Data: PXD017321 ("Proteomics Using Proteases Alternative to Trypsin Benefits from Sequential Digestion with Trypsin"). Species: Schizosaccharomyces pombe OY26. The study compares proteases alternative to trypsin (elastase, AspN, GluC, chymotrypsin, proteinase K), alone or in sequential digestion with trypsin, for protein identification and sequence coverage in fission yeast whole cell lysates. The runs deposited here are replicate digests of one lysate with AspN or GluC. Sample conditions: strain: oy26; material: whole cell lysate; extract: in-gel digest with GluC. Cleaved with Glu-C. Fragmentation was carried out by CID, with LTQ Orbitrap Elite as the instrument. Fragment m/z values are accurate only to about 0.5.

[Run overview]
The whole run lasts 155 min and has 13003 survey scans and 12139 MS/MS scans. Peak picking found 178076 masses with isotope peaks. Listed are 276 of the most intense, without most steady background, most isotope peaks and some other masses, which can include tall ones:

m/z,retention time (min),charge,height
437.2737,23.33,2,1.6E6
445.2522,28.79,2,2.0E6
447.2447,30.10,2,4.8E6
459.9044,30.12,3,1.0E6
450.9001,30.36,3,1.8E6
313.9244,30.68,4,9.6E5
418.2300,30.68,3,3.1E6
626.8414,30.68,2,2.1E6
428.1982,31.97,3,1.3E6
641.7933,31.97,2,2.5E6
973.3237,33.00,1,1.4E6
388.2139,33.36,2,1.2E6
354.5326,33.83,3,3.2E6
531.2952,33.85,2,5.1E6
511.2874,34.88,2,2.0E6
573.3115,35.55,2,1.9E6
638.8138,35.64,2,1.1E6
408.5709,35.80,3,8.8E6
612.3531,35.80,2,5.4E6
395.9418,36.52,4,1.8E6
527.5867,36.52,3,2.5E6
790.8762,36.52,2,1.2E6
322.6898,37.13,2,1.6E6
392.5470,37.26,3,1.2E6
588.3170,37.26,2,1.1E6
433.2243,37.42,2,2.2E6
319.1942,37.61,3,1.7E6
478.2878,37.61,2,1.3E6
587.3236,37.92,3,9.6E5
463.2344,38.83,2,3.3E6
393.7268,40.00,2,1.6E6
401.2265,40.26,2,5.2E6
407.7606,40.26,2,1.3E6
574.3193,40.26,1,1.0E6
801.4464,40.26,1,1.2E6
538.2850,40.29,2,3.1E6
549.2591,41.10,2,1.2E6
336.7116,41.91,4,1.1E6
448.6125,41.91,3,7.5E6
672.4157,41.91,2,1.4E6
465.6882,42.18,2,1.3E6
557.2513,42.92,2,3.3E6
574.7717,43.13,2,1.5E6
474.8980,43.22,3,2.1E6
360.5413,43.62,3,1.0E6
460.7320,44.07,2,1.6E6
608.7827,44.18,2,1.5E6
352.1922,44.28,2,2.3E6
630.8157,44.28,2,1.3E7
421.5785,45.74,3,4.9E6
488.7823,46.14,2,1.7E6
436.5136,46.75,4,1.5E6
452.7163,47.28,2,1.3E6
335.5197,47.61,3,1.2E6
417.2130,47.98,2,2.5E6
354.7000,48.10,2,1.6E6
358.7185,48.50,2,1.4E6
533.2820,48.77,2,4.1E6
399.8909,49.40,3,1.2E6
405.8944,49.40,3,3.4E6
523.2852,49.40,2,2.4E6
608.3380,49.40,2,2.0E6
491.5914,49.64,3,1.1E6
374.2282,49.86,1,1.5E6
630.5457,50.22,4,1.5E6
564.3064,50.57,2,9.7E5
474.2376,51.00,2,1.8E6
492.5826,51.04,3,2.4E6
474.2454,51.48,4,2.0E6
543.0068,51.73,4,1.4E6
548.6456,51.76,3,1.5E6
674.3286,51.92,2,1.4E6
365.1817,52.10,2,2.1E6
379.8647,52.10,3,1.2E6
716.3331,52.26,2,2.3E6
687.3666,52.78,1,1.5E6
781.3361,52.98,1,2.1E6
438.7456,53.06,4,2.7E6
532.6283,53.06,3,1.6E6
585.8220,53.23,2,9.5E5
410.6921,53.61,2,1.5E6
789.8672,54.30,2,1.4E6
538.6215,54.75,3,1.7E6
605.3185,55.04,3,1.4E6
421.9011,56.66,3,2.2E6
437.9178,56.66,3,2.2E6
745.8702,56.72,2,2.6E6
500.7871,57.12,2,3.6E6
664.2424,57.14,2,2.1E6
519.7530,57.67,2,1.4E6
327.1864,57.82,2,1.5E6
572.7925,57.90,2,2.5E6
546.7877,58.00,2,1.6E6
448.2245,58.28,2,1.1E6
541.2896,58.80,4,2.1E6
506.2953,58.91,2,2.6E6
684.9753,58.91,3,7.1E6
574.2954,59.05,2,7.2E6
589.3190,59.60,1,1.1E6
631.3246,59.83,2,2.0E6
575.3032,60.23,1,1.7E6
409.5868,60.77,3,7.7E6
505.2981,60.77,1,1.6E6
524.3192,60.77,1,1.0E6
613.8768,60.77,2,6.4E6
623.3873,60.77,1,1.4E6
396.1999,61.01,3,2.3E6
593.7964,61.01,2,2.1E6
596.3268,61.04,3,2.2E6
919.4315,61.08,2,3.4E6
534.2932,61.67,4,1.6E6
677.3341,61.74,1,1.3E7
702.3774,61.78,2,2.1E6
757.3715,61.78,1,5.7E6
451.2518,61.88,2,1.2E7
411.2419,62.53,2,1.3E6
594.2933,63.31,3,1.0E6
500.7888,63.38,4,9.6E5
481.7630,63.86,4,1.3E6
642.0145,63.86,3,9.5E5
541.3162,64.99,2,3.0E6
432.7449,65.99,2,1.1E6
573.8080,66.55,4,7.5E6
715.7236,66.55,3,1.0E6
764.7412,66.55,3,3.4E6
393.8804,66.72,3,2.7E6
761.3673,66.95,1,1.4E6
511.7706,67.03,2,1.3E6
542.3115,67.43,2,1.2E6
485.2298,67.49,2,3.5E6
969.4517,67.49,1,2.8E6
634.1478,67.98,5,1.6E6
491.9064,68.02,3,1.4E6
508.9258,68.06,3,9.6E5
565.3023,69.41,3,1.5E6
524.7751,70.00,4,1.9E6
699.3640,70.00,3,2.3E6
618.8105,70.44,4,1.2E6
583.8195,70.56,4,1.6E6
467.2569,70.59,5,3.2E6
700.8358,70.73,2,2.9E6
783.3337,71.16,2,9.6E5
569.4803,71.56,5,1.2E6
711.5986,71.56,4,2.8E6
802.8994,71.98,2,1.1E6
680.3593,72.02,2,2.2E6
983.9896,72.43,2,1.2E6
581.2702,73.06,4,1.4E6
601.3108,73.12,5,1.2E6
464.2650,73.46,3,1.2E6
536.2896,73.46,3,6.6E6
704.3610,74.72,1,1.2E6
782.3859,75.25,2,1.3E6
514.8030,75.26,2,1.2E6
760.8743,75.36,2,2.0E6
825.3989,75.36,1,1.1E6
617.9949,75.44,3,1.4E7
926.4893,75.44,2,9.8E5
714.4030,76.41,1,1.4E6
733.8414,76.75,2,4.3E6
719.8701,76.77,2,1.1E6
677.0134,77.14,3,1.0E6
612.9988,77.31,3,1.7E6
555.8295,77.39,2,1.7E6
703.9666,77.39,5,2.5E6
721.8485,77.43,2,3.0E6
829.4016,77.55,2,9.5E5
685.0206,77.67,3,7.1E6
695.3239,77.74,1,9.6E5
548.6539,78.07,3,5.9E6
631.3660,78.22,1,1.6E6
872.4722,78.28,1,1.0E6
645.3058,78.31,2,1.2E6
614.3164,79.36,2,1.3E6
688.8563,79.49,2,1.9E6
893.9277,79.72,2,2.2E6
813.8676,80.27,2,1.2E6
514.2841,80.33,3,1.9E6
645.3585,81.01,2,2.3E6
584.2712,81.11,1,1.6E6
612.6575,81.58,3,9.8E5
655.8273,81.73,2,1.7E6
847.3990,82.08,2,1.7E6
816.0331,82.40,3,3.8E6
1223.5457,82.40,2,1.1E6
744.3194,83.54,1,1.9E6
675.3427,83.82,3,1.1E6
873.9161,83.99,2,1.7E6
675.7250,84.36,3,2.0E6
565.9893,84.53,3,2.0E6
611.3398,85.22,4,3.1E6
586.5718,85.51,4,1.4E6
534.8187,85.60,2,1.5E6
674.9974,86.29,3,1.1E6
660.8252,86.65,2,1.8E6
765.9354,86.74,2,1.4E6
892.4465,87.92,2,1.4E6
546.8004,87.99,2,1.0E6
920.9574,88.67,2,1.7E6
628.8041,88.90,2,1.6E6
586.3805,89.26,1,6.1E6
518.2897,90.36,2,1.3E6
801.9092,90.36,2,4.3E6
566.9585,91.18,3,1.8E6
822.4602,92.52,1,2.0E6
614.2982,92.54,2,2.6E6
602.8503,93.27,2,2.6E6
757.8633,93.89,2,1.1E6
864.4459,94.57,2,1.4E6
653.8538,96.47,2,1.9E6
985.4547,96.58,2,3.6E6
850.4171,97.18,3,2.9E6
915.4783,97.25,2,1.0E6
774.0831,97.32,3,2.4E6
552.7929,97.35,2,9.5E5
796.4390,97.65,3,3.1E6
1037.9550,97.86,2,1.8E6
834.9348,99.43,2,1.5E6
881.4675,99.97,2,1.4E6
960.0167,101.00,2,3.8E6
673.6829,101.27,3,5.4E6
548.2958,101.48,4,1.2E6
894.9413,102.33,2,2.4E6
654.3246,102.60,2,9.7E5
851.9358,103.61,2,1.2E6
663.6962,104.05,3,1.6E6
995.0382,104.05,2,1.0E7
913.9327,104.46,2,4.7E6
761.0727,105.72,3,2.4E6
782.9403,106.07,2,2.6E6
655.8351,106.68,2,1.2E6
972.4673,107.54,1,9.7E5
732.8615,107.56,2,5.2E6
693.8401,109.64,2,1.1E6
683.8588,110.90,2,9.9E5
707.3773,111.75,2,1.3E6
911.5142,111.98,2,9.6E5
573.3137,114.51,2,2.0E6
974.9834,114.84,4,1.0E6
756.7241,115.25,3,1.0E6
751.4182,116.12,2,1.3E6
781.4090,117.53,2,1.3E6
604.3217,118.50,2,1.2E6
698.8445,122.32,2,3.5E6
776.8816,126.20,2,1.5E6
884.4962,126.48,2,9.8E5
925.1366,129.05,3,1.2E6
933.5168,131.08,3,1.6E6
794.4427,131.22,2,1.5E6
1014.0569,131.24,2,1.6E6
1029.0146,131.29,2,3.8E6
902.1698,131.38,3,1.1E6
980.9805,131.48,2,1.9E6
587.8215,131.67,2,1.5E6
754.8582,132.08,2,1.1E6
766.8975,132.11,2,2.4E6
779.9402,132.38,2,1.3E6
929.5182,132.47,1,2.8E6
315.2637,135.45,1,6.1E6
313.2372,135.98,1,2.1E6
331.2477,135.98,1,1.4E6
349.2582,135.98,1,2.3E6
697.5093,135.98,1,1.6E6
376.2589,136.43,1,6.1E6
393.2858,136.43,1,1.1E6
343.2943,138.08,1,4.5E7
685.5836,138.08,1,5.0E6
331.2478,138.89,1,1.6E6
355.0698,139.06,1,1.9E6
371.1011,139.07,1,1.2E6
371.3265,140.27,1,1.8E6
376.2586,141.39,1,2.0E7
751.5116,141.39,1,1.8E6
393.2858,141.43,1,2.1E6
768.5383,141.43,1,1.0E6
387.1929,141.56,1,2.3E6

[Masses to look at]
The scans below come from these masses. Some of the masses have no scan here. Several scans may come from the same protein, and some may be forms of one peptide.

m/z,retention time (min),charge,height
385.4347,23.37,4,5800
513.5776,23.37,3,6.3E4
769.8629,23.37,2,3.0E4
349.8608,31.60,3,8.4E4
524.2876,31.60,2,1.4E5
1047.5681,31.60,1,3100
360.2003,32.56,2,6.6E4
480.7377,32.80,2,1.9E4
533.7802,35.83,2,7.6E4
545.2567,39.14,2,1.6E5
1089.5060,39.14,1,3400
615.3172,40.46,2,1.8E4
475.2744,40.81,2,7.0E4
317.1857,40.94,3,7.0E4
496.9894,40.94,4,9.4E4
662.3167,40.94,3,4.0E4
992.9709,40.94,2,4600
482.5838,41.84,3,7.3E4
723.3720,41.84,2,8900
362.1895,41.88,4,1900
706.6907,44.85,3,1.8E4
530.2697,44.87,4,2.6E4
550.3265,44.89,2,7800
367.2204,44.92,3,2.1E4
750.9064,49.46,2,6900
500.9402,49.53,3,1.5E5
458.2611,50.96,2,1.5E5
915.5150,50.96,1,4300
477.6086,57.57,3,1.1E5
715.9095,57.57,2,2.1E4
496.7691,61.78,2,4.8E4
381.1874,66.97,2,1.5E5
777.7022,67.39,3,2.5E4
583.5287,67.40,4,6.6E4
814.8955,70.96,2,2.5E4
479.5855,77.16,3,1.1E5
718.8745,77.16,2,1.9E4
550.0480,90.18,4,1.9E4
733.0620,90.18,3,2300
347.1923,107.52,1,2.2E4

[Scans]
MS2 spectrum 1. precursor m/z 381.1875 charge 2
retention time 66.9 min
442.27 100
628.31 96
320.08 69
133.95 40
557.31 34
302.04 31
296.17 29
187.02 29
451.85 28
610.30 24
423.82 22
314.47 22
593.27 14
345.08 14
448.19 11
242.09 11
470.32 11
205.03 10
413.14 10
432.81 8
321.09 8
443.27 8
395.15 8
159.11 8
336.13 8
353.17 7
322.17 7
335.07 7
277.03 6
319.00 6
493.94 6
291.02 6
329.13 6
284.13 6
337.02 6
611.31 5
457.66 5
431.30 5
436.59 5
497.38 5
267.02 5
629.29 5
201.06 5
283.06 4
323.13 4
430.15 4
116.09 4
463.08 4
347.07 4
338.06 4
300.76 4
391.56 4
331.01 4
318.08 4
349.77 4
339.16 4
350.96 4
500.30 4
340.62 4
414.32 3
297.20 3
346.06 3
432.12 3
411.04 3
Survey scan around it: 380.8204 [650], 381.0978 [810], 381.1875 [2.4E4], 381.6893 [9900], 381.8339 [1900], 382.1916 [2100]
Putative peptide: SLLEGQD
Confidence: leaning
Assignments: 116.09: y1-H2O+ | 133.95: y1+ | 201.06: b2+ | 296.17: b3-H2O+ | 430.15: y4-H2O+ | 443.27: b4+ | 448.19: y4+ | 500.30: b5+ | 610.30: b6-H2O+ | 628.31: b6+ | 629.29: b6+ M+1

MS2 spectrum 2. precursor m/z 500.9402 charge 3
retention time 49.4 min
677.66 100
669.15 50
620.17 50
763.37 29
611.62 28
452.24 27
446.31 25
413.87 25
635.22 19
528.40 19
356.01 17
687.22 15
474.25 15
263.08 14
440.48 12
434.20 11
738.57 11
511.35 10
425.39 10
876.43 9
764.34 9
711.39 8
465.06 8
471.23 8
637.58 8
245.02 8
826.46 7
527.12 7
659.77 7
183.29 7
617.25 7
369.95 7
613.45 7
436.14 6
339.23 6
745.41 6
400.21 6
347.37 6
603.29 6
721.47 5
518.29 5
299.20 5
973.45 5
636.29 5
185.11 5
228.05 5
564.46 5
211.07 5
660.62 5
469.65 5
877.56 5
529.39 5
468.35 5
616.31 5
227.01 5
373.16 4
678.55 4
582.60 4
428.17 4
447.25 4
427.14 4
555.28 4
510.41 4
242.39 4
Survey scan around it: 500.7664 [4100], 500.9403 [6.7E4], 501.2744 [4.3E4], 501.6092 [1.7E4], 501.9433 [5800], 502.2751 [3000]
Putative peptide: KVKTAPLKWGEDE
Confidence: confident
From: La protein homolog (sla1, P87058)
Assignments: 263.08: y2+ | 339.23: b3-NH3+ | 413.87: b11+++ | 434.20: b8++ | 452.24: b12+++ or y12-H2O+++ | 510.41: b5-H2O+ | 511.35: b5-NH3+ | 528.40: b5+ | 529.39: b5+ M+1 | 617.25: y5-H2O+ | 620.17: b11++ | 635.22: y5+ | 636.29: y5+ M+1 | 677.66: b12++ | 687.22: y12++ | 721.47: b7-NH3+ | 738.57: b7+ | 763.37: y6+ | 764.34: y6+ M+1 | 876.43: y7+ | 877.56: y7+ M+1 | 973.45: y8+

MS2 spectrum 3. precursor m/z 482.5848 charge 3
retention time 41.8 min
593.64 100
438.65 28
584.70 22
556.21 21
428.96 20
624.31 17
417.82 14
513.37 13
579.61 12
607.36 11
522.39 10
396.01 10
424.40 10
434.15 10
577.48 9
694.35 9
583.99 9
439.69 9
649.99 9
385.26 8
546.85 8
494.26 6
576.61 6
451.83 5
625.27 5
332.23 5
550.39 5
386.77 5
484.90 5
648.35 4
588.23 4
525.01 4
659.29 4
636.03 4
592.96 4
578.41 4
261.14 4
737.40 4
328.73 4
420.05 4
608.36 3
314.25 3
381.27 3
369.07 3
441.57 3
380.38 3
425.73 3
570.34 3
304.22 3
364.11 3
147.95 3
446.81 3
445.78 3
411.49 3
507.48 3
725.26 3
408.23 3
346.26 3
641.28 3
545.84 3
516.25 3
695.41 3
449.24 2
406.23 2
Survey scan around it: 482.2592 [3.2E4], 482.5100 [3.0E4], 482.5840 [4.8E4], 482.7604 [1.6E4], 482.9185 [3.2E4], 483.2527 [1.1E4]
Putative peptide: RYSSISKPEHLE
Confidence: confident
From: Glutathione peroxidase-like peroxiredoxin gpx1 (gpx1, O59858)
Assignments: 147.95: y1+ | 261.14: y2+ | 396.01: b10+++ | 494.26: b4+ | 593.64: b10++ | 607.36: b5+ | 608.36: b5+ M+1 | 624.31: y5+ | 625.27: y5+ M+1 | 649.99: b11++ | 694.35: b6+ | 695.41: b6+ M+1

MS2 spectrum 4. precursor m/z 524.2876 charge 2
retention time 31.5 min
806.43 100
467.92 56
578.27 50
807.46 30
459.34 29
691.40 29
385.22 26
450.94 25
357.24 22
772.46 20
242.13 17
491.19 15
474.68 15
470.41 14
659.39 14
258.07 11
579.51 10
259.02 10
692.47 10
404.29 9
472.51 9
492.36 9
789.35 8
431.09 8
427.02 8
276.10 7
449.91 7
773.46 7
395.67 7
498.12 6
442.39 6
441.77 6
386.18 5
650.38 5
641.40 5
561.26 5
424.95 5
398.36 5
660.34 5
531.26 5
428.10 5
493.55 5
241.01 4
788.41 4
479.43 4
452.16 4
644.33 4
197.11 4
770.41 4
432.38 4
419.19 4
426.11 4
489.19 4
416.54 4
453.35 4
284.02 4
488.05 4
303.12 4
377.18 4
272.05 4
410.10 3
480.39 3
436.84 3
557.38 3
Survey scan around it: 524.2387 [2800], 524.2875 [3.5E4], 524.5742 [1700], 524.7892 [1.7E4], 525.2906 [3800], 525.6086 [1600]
Putative peptide: IKDISSKQE
Confidence: confident
From: La protein homolog (sla1, P87058)
Assignments: 242.13: b2+ | 258.07: y2-H2O+ | 276.10: y2+ | 357.24: b3+ | 404.29: y3+ | 450.94: b8++ | 467.92: y8++ | 470.41: b4+ | 491.19: y4+ | 557.38: b5+ | 561.26: y5-NH3+ | 578.27: y5+ | 644.33: b6+ | 691.40: y6+ | 692.47: y6+ M+1 | 772.46: b7+ | 773.46: b7+ M+1 | 788.41: y7-H2O+ | 789.35: y7-NH3+ | 806.43: y7+ | 807.46: y7+ M+1

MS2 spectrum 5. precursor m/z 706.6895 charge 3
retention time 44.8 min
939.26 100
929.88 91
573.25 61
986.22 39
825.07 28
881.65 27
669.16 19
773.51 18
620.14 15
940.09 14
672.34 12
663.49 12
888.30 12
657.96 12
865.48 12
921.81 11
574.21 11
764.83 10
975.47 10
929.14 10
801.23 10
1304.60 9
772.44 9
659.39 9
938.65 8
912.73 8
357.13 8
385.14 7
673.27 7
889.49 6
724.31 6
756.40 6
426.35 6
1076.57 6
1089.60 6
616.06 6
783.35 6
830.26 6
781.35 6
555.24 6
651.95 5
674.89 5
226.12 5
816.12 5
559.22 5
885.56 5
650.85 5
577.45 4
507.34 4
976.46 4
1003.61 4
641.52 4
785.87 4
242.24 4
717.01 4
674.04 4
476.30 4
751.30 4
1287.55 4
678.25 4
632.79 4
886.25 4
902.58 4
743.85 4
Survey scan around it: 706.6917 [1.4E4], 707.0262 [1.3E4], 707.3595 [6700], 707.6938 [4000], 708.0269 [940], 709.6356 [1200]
Relative to scan 4, this peptide measures about 1070.49 Da heavier. Recurring here: that scan's b2+, b3+ and b7+. Moved by the same mass, divided by the ion's charge: that scan's b8++ to 986.22 (b18++ here).
Putative peptide: IKDISSKQENSSEVPKAEE
Confidence: confident
From: La protein homolog (sla1, P87058)
Assignments: 242.24: b2+ | 357.13: b3+ | 476.30: y4+ | 555.24: y5-H2O+ | 573.25: y5+ | 574.21: y5+ M+1 | 657.96: b18+++ | 659.39: b12++ | 669.16: y18+++ | 672.34: y6+ | 673.27: y6+ M+1 | 764.83: b14-NH3++ or b14-H2O++ | 772.44: b7+ | 773.51: b14++ | 781.35: y14++ | 783.35: y7-H2O+ | 801.23: y7+ | 825.07: y15++ | 881.65: y16++ | 888.30: y8+ | 889.49: y8+ M+1 | 912.73: b17-H2O++ | 921.81: b17++ | 929.88: y17-H2O++ | 939.26: y17++ | 975.47: y9+ | 976.46: y9+ M+1 | 986.22: b18++ | 1089.60: y10+

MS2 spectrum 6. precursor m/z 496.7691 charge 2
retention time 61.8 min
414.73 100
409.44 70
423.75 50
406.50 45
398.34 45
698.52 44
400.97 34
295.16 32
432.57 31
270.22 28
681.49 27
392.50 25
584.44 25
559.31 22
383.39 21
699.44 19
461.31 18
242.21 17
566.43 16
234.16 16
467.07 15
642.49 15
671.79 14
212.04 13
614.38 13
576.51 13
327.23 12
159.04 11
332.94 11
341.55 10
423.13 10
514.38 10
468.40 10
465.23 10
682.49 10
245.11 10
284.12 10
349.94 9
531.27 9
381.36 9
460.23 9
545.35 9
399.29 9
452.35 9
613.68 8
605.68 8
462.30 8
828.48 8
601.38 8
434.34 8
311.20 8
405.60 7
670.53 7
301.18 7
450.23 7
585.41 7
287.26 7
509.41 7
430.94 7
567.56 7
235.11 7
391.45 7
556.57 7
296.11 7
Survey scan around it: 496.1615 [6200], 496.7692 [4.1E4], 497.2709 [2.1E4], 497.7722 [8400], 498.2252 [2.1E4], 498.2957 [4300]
Putative peptide: RIKWNFE
Confidence: confident
From: Glutathione peroxidase-like peroxiredoxin gpx1 (gpx1, O59858)
Assignments: 159.04: imm(W) | 242.21: a2+ | 270.22: b2+ | 295.16: y2+ | 381.36: b3-NH3+ | 398.34: b3+ | 399.29: b3+ M+1 | 566.43: b4-H2O+ | 567.56: b4-H2O+ M+1 | 584.44: b4+ | 585.41: b4+ M+1 | 670.53: a5+ | 681.49: b5-NH3+ | 682.49: b5-NH3+ M+1 | 698.52: b5+ | 699.44: b5+ M+1 | 828.48: b6-NH3+

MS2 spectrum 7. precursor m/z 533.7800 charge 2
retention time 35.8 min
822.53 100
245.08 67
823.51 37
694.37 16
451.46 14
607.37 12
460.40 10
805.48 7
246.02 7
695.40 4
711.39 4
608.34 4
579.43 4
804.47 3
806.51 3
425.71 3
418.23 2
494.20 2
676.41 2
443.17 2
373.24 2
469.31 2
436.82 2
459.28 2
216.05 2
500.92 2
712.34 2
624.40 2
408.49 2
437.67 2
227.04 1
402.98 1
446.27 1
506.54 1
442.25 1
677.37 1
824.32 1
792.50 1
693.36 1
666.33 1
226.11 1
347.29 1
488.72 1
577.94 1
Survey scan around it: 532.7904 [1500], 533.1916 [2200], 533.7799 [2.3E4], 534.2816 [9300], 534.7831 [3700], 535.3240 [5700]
Against scan 3, the neutral mass is about 379.19 Da lighter. Recurring here: that scan's b4+, b5+ and b6+. Moved by the same mass: that scan's y5+ to 245.08 (y2+ here).
Putative peptide: RYSSISKPE
Confidence: confident
From: Glutathione peroxidase-like peroxiredoxin gpx1 (gpx1, O59858)
Assignments: 245.08: y2+ | 373.24: y3+ | 443.17: y4-NH3+ | 451.46: b8-H2O++ | 460.40: y4+ | 494.20: b4+ | 579.43: a5+ | 607.37: b5+ | 608.34: b5+ M+1 | 676.41: b6-H2O+ | 694.37: b6+ | 695.40: b6+ M+1 | 804.47: b7-H2O+ | 805.48: b7-NH3+ | 806.51: b7-NH3+ M+1 | 822.53: b7+ | 823.51: b7+ M+1

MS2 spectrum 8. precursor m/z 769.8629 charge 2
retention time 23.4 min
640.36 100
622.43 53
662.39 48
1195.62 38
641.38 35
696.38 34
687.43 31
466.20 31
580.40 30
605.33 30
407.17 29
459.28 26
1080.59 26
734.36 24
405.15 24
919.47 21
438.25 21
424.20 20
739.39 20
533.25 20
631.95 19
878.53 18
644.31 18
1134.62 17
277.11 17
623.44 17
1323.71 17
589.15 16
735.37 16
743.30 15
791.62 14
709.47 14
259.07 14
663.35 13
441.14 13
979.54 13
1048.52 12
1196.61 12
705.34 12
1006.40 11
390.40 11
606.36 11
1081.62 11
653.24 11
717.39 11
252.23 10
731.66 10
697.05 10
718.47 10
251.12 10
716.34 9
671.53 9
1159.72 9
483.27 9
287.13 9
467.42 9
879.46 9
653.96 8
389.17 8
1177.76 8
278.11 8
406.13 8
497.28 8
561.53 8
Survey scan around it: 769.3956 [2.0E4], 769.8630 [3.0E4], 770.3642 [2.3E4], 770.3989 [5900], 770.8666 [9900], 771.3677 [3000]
Putative peptide: SQKDTTSEEKKEE
Confidence: confident
From: La protein homolog (sla1, P87058)
Assignments: 277.11: y2+ | 405.15: y3+ | 406.13: y3+ M+1 | 459.28: b4+ | 533.25: y4+ | 644.31: b6-NH3+ or y5-H2O+ | 662.39: y5+ | 663.35: y5+ M+1 | 696.38: b12++ | 878.53: y7+ | 879.46: y7+ M+1 | 979.54: y8+ | 1006.40: b9+ | 1080.59: y9+ | 1081.62: y9+ M+1 | 1134.62: b10+ | 1195.62: y10+ | 1196.61: y10+ M+1 | 1323.71: y11+

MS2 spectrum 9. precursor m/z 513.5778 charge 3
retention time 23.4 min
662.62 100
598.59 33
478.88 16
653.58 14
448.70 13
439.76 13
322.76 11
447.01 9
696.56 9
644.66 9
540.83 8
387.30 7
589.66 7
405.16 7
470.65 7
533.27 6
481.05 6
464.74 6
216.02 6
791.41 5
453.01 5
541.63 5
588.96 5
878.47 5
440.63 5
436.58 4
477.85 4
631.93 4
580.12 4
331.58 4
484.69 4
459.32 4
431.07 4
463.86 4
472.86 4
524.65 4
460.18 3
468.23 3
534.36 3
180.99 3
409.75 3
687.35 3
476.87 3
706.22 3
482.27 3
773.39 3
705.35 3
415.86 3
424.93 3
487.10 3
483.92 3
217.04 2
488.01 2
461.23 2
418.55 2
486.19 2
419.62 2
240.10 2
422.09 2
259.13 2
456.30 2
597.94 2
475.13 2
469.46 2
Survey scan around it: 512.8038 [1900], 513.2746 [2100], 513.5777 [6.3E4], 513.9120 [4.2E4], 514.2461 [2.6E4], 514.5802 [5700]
The same neutral mass as scan 8, at another charge and at about the same time. Shared peaks include that scan's b4+, b12++, y3+, y4+ and y7+.
Putative peptide: SQKDTTSEEKKEE
Confidence: confident
From: La protein homolog (sla1, P87058)
Assignments: 216.02: b2+ | 405.16: y3+ | 459.32: b4+ | 533.27: y4+ | 598.59: y10++ | 653.58: y11-H2O++ | 662.62: y11++ | 696.56: b12++ | 791.41: y6+ | 878.47: y7+

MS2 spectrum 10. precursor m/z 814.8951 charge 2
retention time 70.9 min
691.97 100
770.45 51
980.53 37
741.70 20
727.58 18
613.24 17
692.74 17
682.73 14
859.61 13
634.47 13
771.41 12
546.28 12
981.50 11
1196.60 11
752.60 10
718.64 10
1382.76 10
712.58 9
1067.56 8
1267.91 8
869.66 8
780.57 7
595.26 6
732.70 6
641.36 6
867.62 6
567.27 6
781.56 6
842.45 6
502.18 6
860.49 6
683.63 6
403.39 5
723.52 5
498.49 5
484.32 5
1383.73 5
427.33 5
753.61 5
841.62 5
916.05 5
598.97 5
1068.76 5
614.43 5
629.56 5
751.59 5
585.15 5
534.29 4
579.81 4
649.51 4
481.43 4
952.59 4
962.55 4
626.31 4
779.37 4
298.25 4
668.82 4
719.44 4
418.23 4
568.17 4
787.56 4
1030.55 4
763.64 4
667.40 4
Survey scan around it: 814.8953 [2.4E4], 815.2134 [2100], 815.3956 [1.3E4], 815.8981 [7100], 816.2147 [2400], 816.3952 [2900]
Putative peptide: [Gln->pyro-Glu]-QLKKC[Carbamidomethyl]EPLSEADVE
Confidence: confident
From: Major serine/threonine-protein phosphatase PP2A-2 catalytic subunit (ppa2, P23636)
Assignments: 481.43: b4+ | 613.24: a5+ | 634.47: b11++ | 641.36: b5+ | 691.97: b12++ | 741.70: b13++ | 770.45: b6+ | 771.41: b6+ M+1 | 859.61: y8+ | 860.49: y8+ M+1 | 867.62: b7+ | 952.59: a8+ | 962.55: b8-H2O+ | 980.53: b8+ | 981.50: b8+ M+1 | 1067.56: b9+ | 1068.76: b9+ M+1 | 1196.60: b10+ | 1382.76: b12+ | 1383.73: b12+ M+1

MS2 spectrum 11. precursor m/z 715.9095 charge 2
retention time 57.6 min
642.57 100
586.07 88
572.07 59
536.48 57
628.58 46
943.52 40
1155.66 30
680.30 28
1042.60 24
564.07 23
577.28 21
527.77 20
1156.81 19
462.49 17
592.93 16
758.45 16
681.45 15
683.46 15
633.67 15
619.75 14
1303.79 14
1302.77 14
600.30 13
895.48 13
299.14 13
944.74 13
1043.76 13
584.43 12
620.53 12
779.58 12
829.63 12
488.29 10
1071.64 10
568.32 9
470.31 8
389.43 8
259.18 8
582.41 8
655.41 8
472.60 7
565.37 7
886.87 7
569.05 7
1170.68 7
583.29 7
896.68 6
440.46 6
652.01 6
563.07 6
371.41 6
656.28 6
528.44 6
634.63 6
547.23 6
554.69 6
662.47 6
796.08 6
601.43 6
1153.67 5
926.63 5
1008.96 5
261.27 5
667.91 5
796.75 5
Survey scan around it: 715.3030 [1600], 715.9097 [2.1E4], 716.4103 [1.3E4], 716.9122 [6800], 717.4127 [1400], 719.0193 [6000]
Putative peptide: KFLVNRQGQVIE
Confidence: confident
From: Glutathione peroxidase-like peroxiredoxin gpx1 (gpx1, O59858)
Assignments: 259.18: b2-NH3+ | 261.27: y2+ | 371.41: b3-H2O+ | 389.43: b3+ | 470.31: b4-H2O+ or y4-H2O+ | 488.29: y4+ or b4+ | 536.48: b9++ | 584.43: b5-H2O+ | 586.07: b10++ | 642.57: b11++ | 652.01: y11++ | 655.41: y6-H2O+ | 758.45: b6+ | 943.52: y8+ | 1042.60: y9+ | 1043.76: y9+ M+1 | 1071.64: b9+ | 1153.67: b10-NH3+ | 1155.66: y10+ | 1156.81: y10+ M+1 | 1170.68: b10+ | 1302.77: y11+ | 1303.79: y11+ M+1

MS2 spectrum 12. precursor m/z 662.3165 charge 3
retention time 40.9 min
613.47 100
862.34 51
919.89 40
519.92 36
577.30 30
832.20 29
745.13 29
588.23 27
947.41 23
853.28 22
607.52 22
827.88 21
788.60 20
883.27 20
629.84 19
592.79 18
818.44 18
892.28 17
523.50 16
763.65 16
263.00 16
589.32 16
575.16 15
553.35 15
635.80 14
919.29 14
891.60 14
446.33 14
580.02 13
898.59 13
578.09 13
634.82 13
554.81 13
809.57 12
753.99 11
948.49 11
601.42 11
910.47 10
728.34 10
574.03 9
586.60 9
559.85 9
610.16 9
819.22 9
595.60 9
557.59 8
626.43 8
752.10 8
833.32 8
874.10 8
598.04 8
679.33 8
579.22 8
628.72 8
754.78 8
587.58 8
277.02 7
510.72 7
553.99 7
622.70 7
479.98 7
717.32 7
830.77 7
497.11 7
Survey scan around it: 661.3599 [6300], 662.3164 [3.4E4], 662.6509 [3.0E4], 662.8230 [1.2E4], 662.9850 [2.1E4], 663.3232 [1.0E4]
Putative peptide: TTEKKEDDGKKDLSFDE
Confidence: confident
From: La protein homolog (sla1, P87058)
Assignments: 263.00: y2+ | 497.11: y4+ | 510.72: y9-H2O++ | 519.92: y9++ | 577.30: y10++ | 588.23: b5+ | 610.16: y5+ | 613.47: b16+++ | 628.72: y16+++ | 634.82: y11++ | 679.33: b12-H2O++ | 717.32: b6+ | 788.60: b14++ | 853.28: y7+ | 862.34: b15++ | 910.47: b16-H2O++ | 919.89: b16++ | 947.41: b8+ | 948.49: b8+ M+1

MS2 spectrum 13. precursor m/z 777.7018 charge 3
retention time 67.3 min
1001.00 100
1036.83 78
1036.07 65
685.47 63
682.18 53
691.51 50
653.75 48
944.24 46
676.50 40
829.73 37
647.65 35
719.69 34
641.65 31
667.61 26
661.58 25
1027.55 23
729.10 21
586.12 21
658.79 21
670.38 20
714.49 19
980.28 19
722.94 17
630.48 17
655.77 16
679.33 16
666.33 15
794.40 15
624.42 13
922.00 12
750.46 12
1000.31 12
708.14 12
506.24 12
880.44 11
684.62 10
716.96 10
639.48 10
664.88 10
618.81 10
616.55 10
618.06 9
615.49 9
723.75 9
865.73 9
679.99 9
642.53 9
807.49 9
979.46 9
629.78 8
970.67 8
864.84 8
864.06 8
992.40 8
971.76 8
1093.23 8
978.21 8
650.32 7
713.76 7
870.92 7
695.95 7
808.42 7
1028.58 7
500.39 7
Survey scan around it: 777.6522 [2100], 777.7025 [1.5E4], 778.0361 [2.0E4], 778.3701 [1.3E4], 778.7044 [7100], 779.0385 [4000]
Putative peptide: RSVYC[Carbamidomethyl]KGFGDEKDDTQIALE
Confidence: confident
From: La protein homolog (sla1, P87058)
Assignments: 506.24: b4+ | 586.12: b10++ | 650.32: b11++ | 666.33: b5+ | 667.61: y12++ or b17+++ | 714.49: b12++ | 794.40: b6+ | 829.73: b14++ | 870.92: b15-H2O++ | 944.24: b16++ | 1036.07: b18++

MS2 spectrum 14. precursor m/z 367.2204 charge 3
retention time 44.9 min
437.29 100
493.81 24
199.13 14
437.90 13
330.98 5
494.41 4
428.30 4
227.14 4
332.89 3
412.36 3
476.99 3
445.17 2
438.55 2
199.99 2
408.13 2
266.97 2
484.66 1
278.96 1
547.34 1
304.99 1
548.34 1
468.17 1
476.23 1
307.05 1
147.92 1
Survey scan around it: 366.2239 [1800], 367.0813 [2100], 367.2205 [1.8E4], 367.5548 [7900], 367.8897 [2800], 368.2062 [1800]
Putative peptide: LILRAAKGEE
Confidence: confident
From: Uroporphyrinogen decarboxylase (hem12, Q9USJ5)
Assignments: 199.13: a2+ | 227.14: b2+ | 412.36: b8++ | 428.30: y8-H2O++ | 437.29: y8++ | 445.17: y4-NH3+ | 476.99: b9++ | 493.81: y9++

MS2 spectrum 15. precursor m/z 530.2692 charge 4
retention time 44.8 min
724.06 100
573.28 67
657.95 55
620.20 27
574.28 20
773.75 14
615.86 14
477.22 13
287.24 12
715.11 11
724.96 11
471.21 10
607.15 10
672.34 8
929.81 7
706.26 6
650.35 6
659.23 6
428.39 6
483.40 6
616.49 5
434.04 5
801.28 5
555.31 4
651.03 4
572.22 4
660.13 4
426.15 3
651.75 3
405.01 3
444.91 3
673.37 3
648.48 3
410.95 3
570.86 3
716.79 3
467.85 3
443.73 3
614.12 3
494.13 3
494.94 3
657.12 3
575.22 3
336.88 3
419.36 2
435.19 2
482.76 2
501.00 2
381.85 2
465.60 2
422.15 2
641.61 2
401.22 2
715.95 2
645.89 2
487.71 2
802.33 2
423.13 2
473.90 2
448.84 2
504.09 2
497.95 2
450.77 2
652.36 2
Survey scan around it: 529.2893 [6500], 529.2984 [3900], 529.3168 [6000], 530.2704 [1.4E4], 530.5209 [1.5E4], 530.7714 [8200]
Same neutral mass as scan 5, at another charge and at about the same time. Recurring here: that scan's b14++, b18+++, y5+, y6+ and y7+.
Putative peptide: IKDISSKQENSSEVPKAEE
Confidence: fairly confident
From: La protein homolog (sla1, P87058)
Assignments: 287.24: y5++ | 555.31: y5-H2O+ | 573.28: y5+ | 574.28: y5+ M+1 | 607.15: b11-H2O++ or b11-NH3++ | 615.86: b11++ | 657.95: b18+++ | 672.34: y6+ | 673.37: y6+ M+1 | 715.11: b13-H2O++ | 724.06: b13++ | 773.75: b14++ | 801.28: y7+ | 802.33: y7+ M+1

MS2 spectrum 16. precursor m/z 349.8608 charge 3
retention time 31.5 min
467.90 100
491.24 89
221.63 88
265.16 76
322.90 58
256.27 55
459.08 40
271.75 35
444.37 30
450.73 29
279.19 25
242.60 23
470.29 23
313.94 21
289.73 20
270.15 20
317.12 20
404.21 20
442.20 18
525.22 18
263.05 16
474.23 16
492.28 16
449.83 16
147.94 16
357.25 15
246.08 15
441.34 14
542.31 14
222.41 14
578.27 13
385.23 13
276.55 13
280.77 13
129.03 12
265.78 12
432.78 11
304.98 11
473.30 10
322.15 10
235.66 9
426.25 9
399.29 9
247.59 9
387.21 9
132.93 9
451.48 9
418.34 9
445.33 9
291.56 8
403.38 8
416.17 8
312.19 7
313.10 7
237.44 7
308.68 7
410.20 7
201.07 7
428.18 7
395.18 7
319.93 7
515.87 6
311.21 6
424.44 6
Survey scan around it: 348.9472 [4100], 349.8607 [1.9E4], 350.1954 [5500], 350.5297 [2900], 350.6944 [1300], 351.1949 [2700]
The same neutral mass as scan 4, at another charge and at about the same time. The peaks in common include scan 4's b3+, b4+, b8++, y3+, y4+, y5+ and y8++.
Putative peptide: IKDISSKQE
Confidence: confident
From: La protein homolog (sla1, P87058)
Assignments: 235.66: b4++ | 246.08: y4++ | 279.19: b5++ | 289.73: y5++ | 322.90: b6++ | 357.25: b3+ | 387.21: y3-NH3+ or b7++ | 404.21: y3+ | 450.73: b8++ | 467.90: y8++ | 470.29: b4+ | 491.24: y4+ | 492.28: y4+ M+1 | 578.27: y5+

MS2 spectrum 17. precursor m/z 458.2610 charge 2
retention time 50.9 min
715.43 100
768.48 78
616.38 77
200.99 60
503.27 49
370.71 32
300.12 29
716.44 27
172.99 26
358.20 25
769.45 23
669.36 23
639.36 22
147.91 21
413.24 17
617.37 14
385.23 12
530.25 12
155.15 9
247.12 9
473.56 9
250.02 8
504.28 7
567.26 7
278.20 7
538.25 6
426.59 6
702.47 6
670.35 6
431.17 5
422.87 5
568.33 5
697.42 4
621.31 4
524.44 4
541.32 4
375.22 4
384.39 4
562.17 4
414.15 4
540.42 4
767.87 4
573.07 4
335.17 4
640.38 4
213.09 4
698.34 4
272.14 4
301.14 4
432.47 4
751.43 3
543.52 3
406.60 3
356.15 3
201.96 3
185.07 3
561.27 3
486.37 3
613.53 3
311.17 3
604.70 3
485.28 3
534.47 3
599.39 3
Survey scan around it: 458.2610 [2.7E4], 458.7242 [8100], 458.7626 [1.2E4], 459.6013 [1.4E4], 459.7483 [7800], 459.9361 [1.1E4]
Putative peptide: AEVLKQVE
Confidence: confident
From: La protein homolog (sla1, P87058)
Assignments: 147.91: y1+ | 172.99: a2+ | 200.99: b2+ | 247.12: y2+ | 272.14: a3+ | 300.12: b3+ | 358.20: y3-NH3+ or y6++ | 375.22: y3+ | 385.23: a4+ or b7++ | 413.24: b4+ | 414.15: b4+ M+1 | 485.28: y4-H2O+ | 503.27: y4+ | 504.28: y4+ M+1 | 541.32: b5+ | 599.39: y5-NH3+ | 616.38: y5+ | 617.37: y5+ M+1 | 669.36: b6+ | 670.35: b6+ M+1 | 697.42: y6-H2O+ | 715.43: y6+ | 716.44: y6+ M+1 | 751.43: b7-NH3+ | 768.48: b7+ | 769.45: b7+ M+1

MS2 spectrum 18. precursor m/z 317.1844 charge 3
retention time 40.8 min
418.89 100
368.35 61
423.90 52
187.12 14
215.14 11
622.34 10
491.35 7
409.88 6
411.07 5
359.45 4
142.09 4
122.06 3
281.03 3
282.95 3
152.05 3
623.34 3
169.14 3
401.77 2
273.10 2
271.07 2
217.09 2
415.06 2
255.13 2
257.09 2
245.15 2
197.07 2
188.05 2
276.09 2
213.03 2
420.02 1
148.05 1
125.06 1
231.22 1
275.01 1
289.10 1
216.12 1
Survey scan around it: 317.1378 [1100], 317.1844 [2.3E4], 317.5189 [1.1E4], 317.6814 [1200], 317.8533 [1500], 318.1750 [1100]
Putative peptide: LTIMSKKE
Confidence: confident
From: La protein homolog (sla1, P87058)
Assignments: 187.12: a2+ | 215.14: b2+ | 368.35: y6++ | 401.77: b7++ | 418.89: y7++ | 491.35: y4+ | 622.34: y5+ | 623.34: y5+ M+1

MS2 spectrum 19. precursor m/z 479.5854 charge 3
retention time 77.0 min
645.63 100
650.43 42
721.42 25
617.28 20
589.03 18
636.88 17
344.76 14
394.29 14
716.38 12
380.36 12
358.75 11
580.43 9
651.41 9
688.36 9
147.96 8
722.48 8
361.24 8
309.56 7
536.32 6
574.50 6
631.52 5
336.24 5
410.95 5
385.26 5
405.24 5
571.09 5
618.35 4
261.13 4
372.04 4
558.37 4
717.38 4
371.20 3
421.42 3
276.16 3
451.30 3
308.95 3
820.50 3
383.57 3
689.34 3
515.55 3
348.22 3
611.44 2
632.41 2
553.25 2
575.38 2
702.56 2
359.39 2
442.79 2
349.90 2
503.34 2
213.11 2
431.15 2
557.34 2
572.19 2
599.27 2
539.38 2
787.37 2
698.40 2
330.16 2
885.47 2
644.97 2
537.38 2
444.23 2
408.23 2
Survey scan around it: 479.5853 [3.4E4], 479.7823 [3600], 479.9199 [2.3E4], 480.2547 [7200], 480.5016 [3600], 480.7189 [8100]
Putative peptide: FKEPDVANKFLE
Confidence: confident
From: La protein homolog (sla1, P87058)
Assignments: 147.96: y1+ | 261.13: y2+ | 276.16: b2+ | 358.75: b6++ | 361.24: y6++ | 394.29: b7++ | 405.24: b3+ | 408.23: y3+ | 410.95: y7++ | 451.30: b8++ | 536.32: y4+ | 537.38: y4+ M+1 | 589.03: b10++ | 617.28: b5+ | 618.35: b5+ M+1 | 645.63: y11++ or b11++ | 650.43: y5+ | 651.41: y5+ M+1 | 688.36: a6+ | 716.38: b6+ | 717.38: b6+ M+1 | 721.42: y6+ | 722.48: y6+ M+1 | 787.37: b7+ | 820.50: y7+

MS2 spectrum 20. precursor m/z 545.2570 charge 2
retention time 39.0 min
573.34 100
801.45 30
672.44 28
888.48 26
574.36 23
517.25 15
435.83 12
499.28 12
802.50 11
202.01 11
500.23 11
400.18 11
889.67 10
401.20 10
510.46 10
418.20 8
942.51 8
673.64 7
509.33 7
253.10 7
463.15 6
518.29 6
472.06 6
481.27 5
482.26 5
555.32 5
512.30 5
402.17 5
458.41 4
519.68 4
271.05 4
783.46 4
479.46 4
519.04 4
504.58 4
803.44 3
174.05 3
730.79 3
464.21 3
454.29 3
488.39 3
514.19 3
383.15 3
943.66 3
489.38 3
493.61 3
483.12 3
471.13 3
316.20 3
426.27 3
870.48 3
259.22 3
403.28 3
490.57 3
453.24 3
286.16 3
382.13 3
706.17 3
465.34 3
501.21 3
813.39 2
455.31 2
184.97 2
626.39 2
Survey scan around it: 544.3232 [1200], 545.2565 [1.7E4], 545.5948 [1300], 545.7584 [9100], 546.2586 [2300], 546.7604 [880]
Compared with scan 5, the neutral mass is about 1028.55 Da lighter. Recurring here: that scan's y5+, y6+, y7+ and y8+.
Putative peptide: NSSEVPKAEE
Confidence: confident
From: La protein homolog (sla1, P87058)
Assignments: 174.05: a2+ | 202.01: b2+ | 271.05: b3-H2O+ | 400.18: b4-H2O+ | 418.20: b4+ | 435.83: y8-H2O++ | 499.28: b5-H2O+ | 517.25: b5+ | 518.29: b5+ M+1 | 555.32: y5-H2O+ | 573.34: y5+ | 574.36: y5+ M+1 | 672.44: y6+ | 783.46: y7-H2O+ | 801.45: y7+ | 802.50: y7+ M+1 | 813.39: b8+ | 870.48: y8-H2O+ | 888.48: y8+ | 889.67: y8+ M+1 | 942.51: b9+ | 943.66: b9+ M+1

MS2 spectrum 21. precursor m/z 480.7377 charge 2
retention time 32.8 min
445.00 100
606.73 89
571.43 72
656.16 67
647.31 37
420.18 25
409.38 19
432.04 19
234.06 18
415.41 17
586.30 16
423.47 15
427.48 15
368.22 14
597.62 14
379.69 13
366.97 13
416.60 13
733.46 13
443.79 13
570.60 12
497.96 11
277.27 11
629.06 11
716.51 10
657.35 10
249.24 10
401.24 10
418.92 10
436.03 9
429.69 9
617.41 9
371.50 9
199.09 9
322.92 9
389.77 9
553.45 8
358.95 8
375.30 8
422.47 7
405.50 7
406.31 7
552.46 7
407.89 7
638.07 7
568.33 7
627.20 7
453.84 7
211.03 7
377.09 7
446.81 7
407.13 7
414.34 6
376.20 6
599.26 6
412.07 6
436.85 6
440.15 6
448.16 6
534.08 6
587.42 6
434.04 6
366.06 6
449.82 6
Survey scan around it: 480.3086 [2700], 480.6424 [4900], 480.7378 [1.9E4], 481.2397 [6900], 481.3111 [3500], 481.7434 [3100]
Putative peptide: no reliable match

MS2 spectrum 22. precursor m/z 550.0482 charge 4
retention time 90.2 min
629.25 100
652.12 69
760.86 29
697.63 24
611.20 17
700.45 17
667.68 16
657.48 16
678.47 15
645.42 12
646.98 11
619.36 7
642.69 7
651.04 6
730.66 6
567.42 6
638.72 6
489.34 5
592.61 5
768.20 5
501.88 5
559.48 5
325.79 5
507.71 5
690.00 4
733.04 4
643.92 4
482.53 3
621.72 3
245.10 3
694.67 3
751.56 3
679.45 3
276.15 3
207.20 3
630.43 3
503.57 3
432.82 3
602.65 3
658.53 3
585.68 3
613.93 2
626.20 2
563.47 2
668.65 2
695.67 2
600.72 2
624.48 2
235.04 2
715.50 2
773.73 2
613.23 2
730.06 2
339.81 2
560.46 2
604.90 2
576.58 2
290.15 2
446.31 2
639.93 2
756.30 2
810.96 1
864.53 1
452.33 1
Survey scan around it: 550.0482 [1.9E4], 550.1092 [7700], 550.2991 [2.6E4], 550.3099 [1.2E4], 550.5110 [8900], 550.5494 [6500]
Putative peptide: VERPPVWIMRQAGRYLPE
Confidence: confident
From: Uroporphyrinogen decarboxylase (hem12, Q9USJ5)
Assignments: 245.10: y2+ | 611.20: y10++ | 652.12: b16+++ | 657.48: y16+++ | 667.68: y11++ | 678.47: b6+ | 679.45: b6+ M+1 | 700.45: y17+++ | 760.86: b13++ or y12++

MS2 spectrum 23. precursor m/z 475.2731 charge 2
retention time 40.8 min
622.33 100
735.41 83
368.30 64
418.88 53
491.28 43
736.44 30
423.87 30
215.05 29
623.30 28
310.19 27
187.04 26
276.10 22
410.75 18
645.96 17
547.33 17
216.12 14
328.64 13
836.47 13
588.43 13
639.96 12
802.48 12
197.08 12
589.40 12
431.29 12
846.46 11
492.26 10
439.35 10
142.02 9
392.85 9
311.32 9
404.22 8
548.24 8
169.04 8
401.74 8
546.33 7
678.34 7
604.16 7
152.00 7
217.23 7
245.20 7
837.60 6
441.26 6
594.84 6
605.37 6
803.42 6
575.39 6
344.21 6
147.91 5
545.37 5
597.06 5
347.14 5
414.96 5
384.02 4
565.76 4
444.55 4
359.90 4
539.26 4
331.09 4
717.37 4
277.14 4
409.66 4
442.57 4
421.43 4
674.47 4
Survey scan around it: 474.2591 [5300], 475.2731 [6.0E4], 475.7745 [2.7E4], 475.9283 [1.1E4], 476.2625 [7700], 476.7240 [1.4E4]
Same neutral mass as scan 18, in a different charge state and at about the same time. Recurring here: that scan's b2+, y4+, y5+, y6++ and y7++.
Putative peptide: LTIMSKKE
Confidence: confident
From: La protein homolog (sla1, P87058)
Assignments: 187.04: a2+ | 197.08: b2-H2O+ | 215.05: b2+ | 276.10: y2+ | 310.19: b3-H2O+ | 368.30: y6++ | 404.22: y3+ | 418.88: y7++ | 431.29: a4+ | 441.26: b4-H2O+ | 491.28: y4+ | 492.26: y4+ M+1 | 546.33: b5+ | 622.33: y5+ | 623.30: y5+ M+1 | 674.47: b6+ | 717.37: y6-H2O+ | 735.41: y6+ | 736.44: y6+ M+1 | 802.48: b7+ | 803.42: b7+ M+1 | 836.47: y7+ | 837.60: y7+ M+1

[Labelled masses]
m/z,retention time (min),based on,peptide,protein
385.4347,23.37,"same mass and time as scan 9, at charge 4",SQKDTTSEEKKEE,sla1
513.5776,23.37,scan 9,SQKDTTSEEKKEE,sla1
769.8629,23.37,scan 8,SQKDTTSEEKKEE,sla1
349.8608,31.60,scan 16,IKDISSKQE,sla1
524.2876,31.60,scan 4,IKDISSKQE,sla1
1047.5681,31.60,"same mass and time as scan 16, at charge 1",IKDISSKQE,sla1
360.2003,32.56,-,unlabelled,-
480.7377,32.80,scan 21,unlabelled,-
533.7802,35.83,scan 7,RYSSISKPE,gpx1
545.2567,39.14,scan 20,NSSEVPKAEE,sla1
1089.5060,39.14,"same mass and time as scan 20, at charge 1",NSSEVPKAEE,sla1
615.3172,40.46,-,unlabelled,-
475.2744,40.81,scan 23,LTIMSKKE,sla1
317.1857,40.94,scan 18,LTIMSKKE,sla1
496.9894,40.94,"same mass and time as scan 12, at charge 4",TTEKKEDDGKKDLSFDE,sla1
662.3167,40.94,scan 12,TTEKKEDDGKKDLSFDE,sla1
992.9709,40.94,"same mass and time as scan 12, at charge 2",TTEKKEDDGKKDLSFDE,sla1
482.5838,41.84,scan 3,RYSSISKPEHLE,gpx1
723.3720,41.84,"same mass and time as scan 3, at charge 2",RYSSISKPEHLE,gpx1
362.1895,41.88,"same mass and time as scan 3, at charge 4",RYSSISKPEHLE,gpx1
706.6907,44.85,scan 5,IKDISSKQENSSEVPKAEE,sla1
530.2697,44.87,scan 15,IKDISSKQENSSEVPKAEE,sla1
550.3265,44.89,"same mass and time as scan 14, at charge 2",LILRAAKGEE,hem12
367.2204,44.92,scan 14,LILRAAKGEE,hem12
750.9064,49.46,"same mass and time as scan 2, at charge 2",KVKTAPLKWGEDE,sla1
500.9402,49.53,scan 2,KVKTAPLKWGEDE,sla1
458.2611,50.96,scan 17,AEVLKQVE,sla1
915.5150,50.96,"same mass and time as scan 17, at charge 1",AEVLKQVE,sla1
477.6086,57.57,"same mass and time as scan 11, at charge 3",KFLVNRQGQVIE,gpx1
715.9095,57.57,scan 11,KFLVNRQGQVIE,gpx1
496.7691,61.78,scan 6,RIKWNFE,gpx1
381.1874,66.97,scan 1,SLLEGQD (uncertain),-
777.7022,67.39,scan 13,RSVYC[Carbamidomethyl]KGFGDEKDDTQIALE,sla1
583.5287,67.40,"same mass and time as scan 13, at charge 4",RSVYC[Carbamidomethyl]KGFGDEKDDTQIALE,sla1
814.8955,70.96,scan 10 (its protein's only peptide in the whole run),[Gln->pyro-Glu]-QLKKC[Carbamidomethyl]EPLSEADVE,ppa2 (rests on one peptide)
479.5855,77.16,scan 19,FKEPDVANKFLE,sla1
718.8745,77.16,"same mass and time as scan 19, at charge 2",FKEPDVANKFLE,sla1
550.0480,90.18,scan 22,VERPPVWIMRQAGRYLPE,hem12
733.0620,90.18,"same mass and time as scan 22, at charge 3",VERPPVWIMRQAGRYLPE,hem12
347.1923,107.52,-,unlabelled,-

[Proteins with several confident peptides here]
- Scans 2, 4, 5, 8, 9, 12, 13, 15, 16, 17, 18, 19, 20 and 23: 10 peptides of La protein homolog (sla1, P87058). These scans cover residues 10-28, 35-72, 154-173 and 204-236 of its 298 residues.
- Scans 3, 6, 7 and 11: 4 peptides of Glutathione peroxidase-like peroxiredoxin gpx1 (gpx1, O59858). These scans cover residues 121-151 of its 158 residues.
- Scans 14 and 22: 2 peptides of Uroporphyrinogen decarboxylase (hem12, Q9USJ5). These scans cover residues 9-36 of its 359 residues.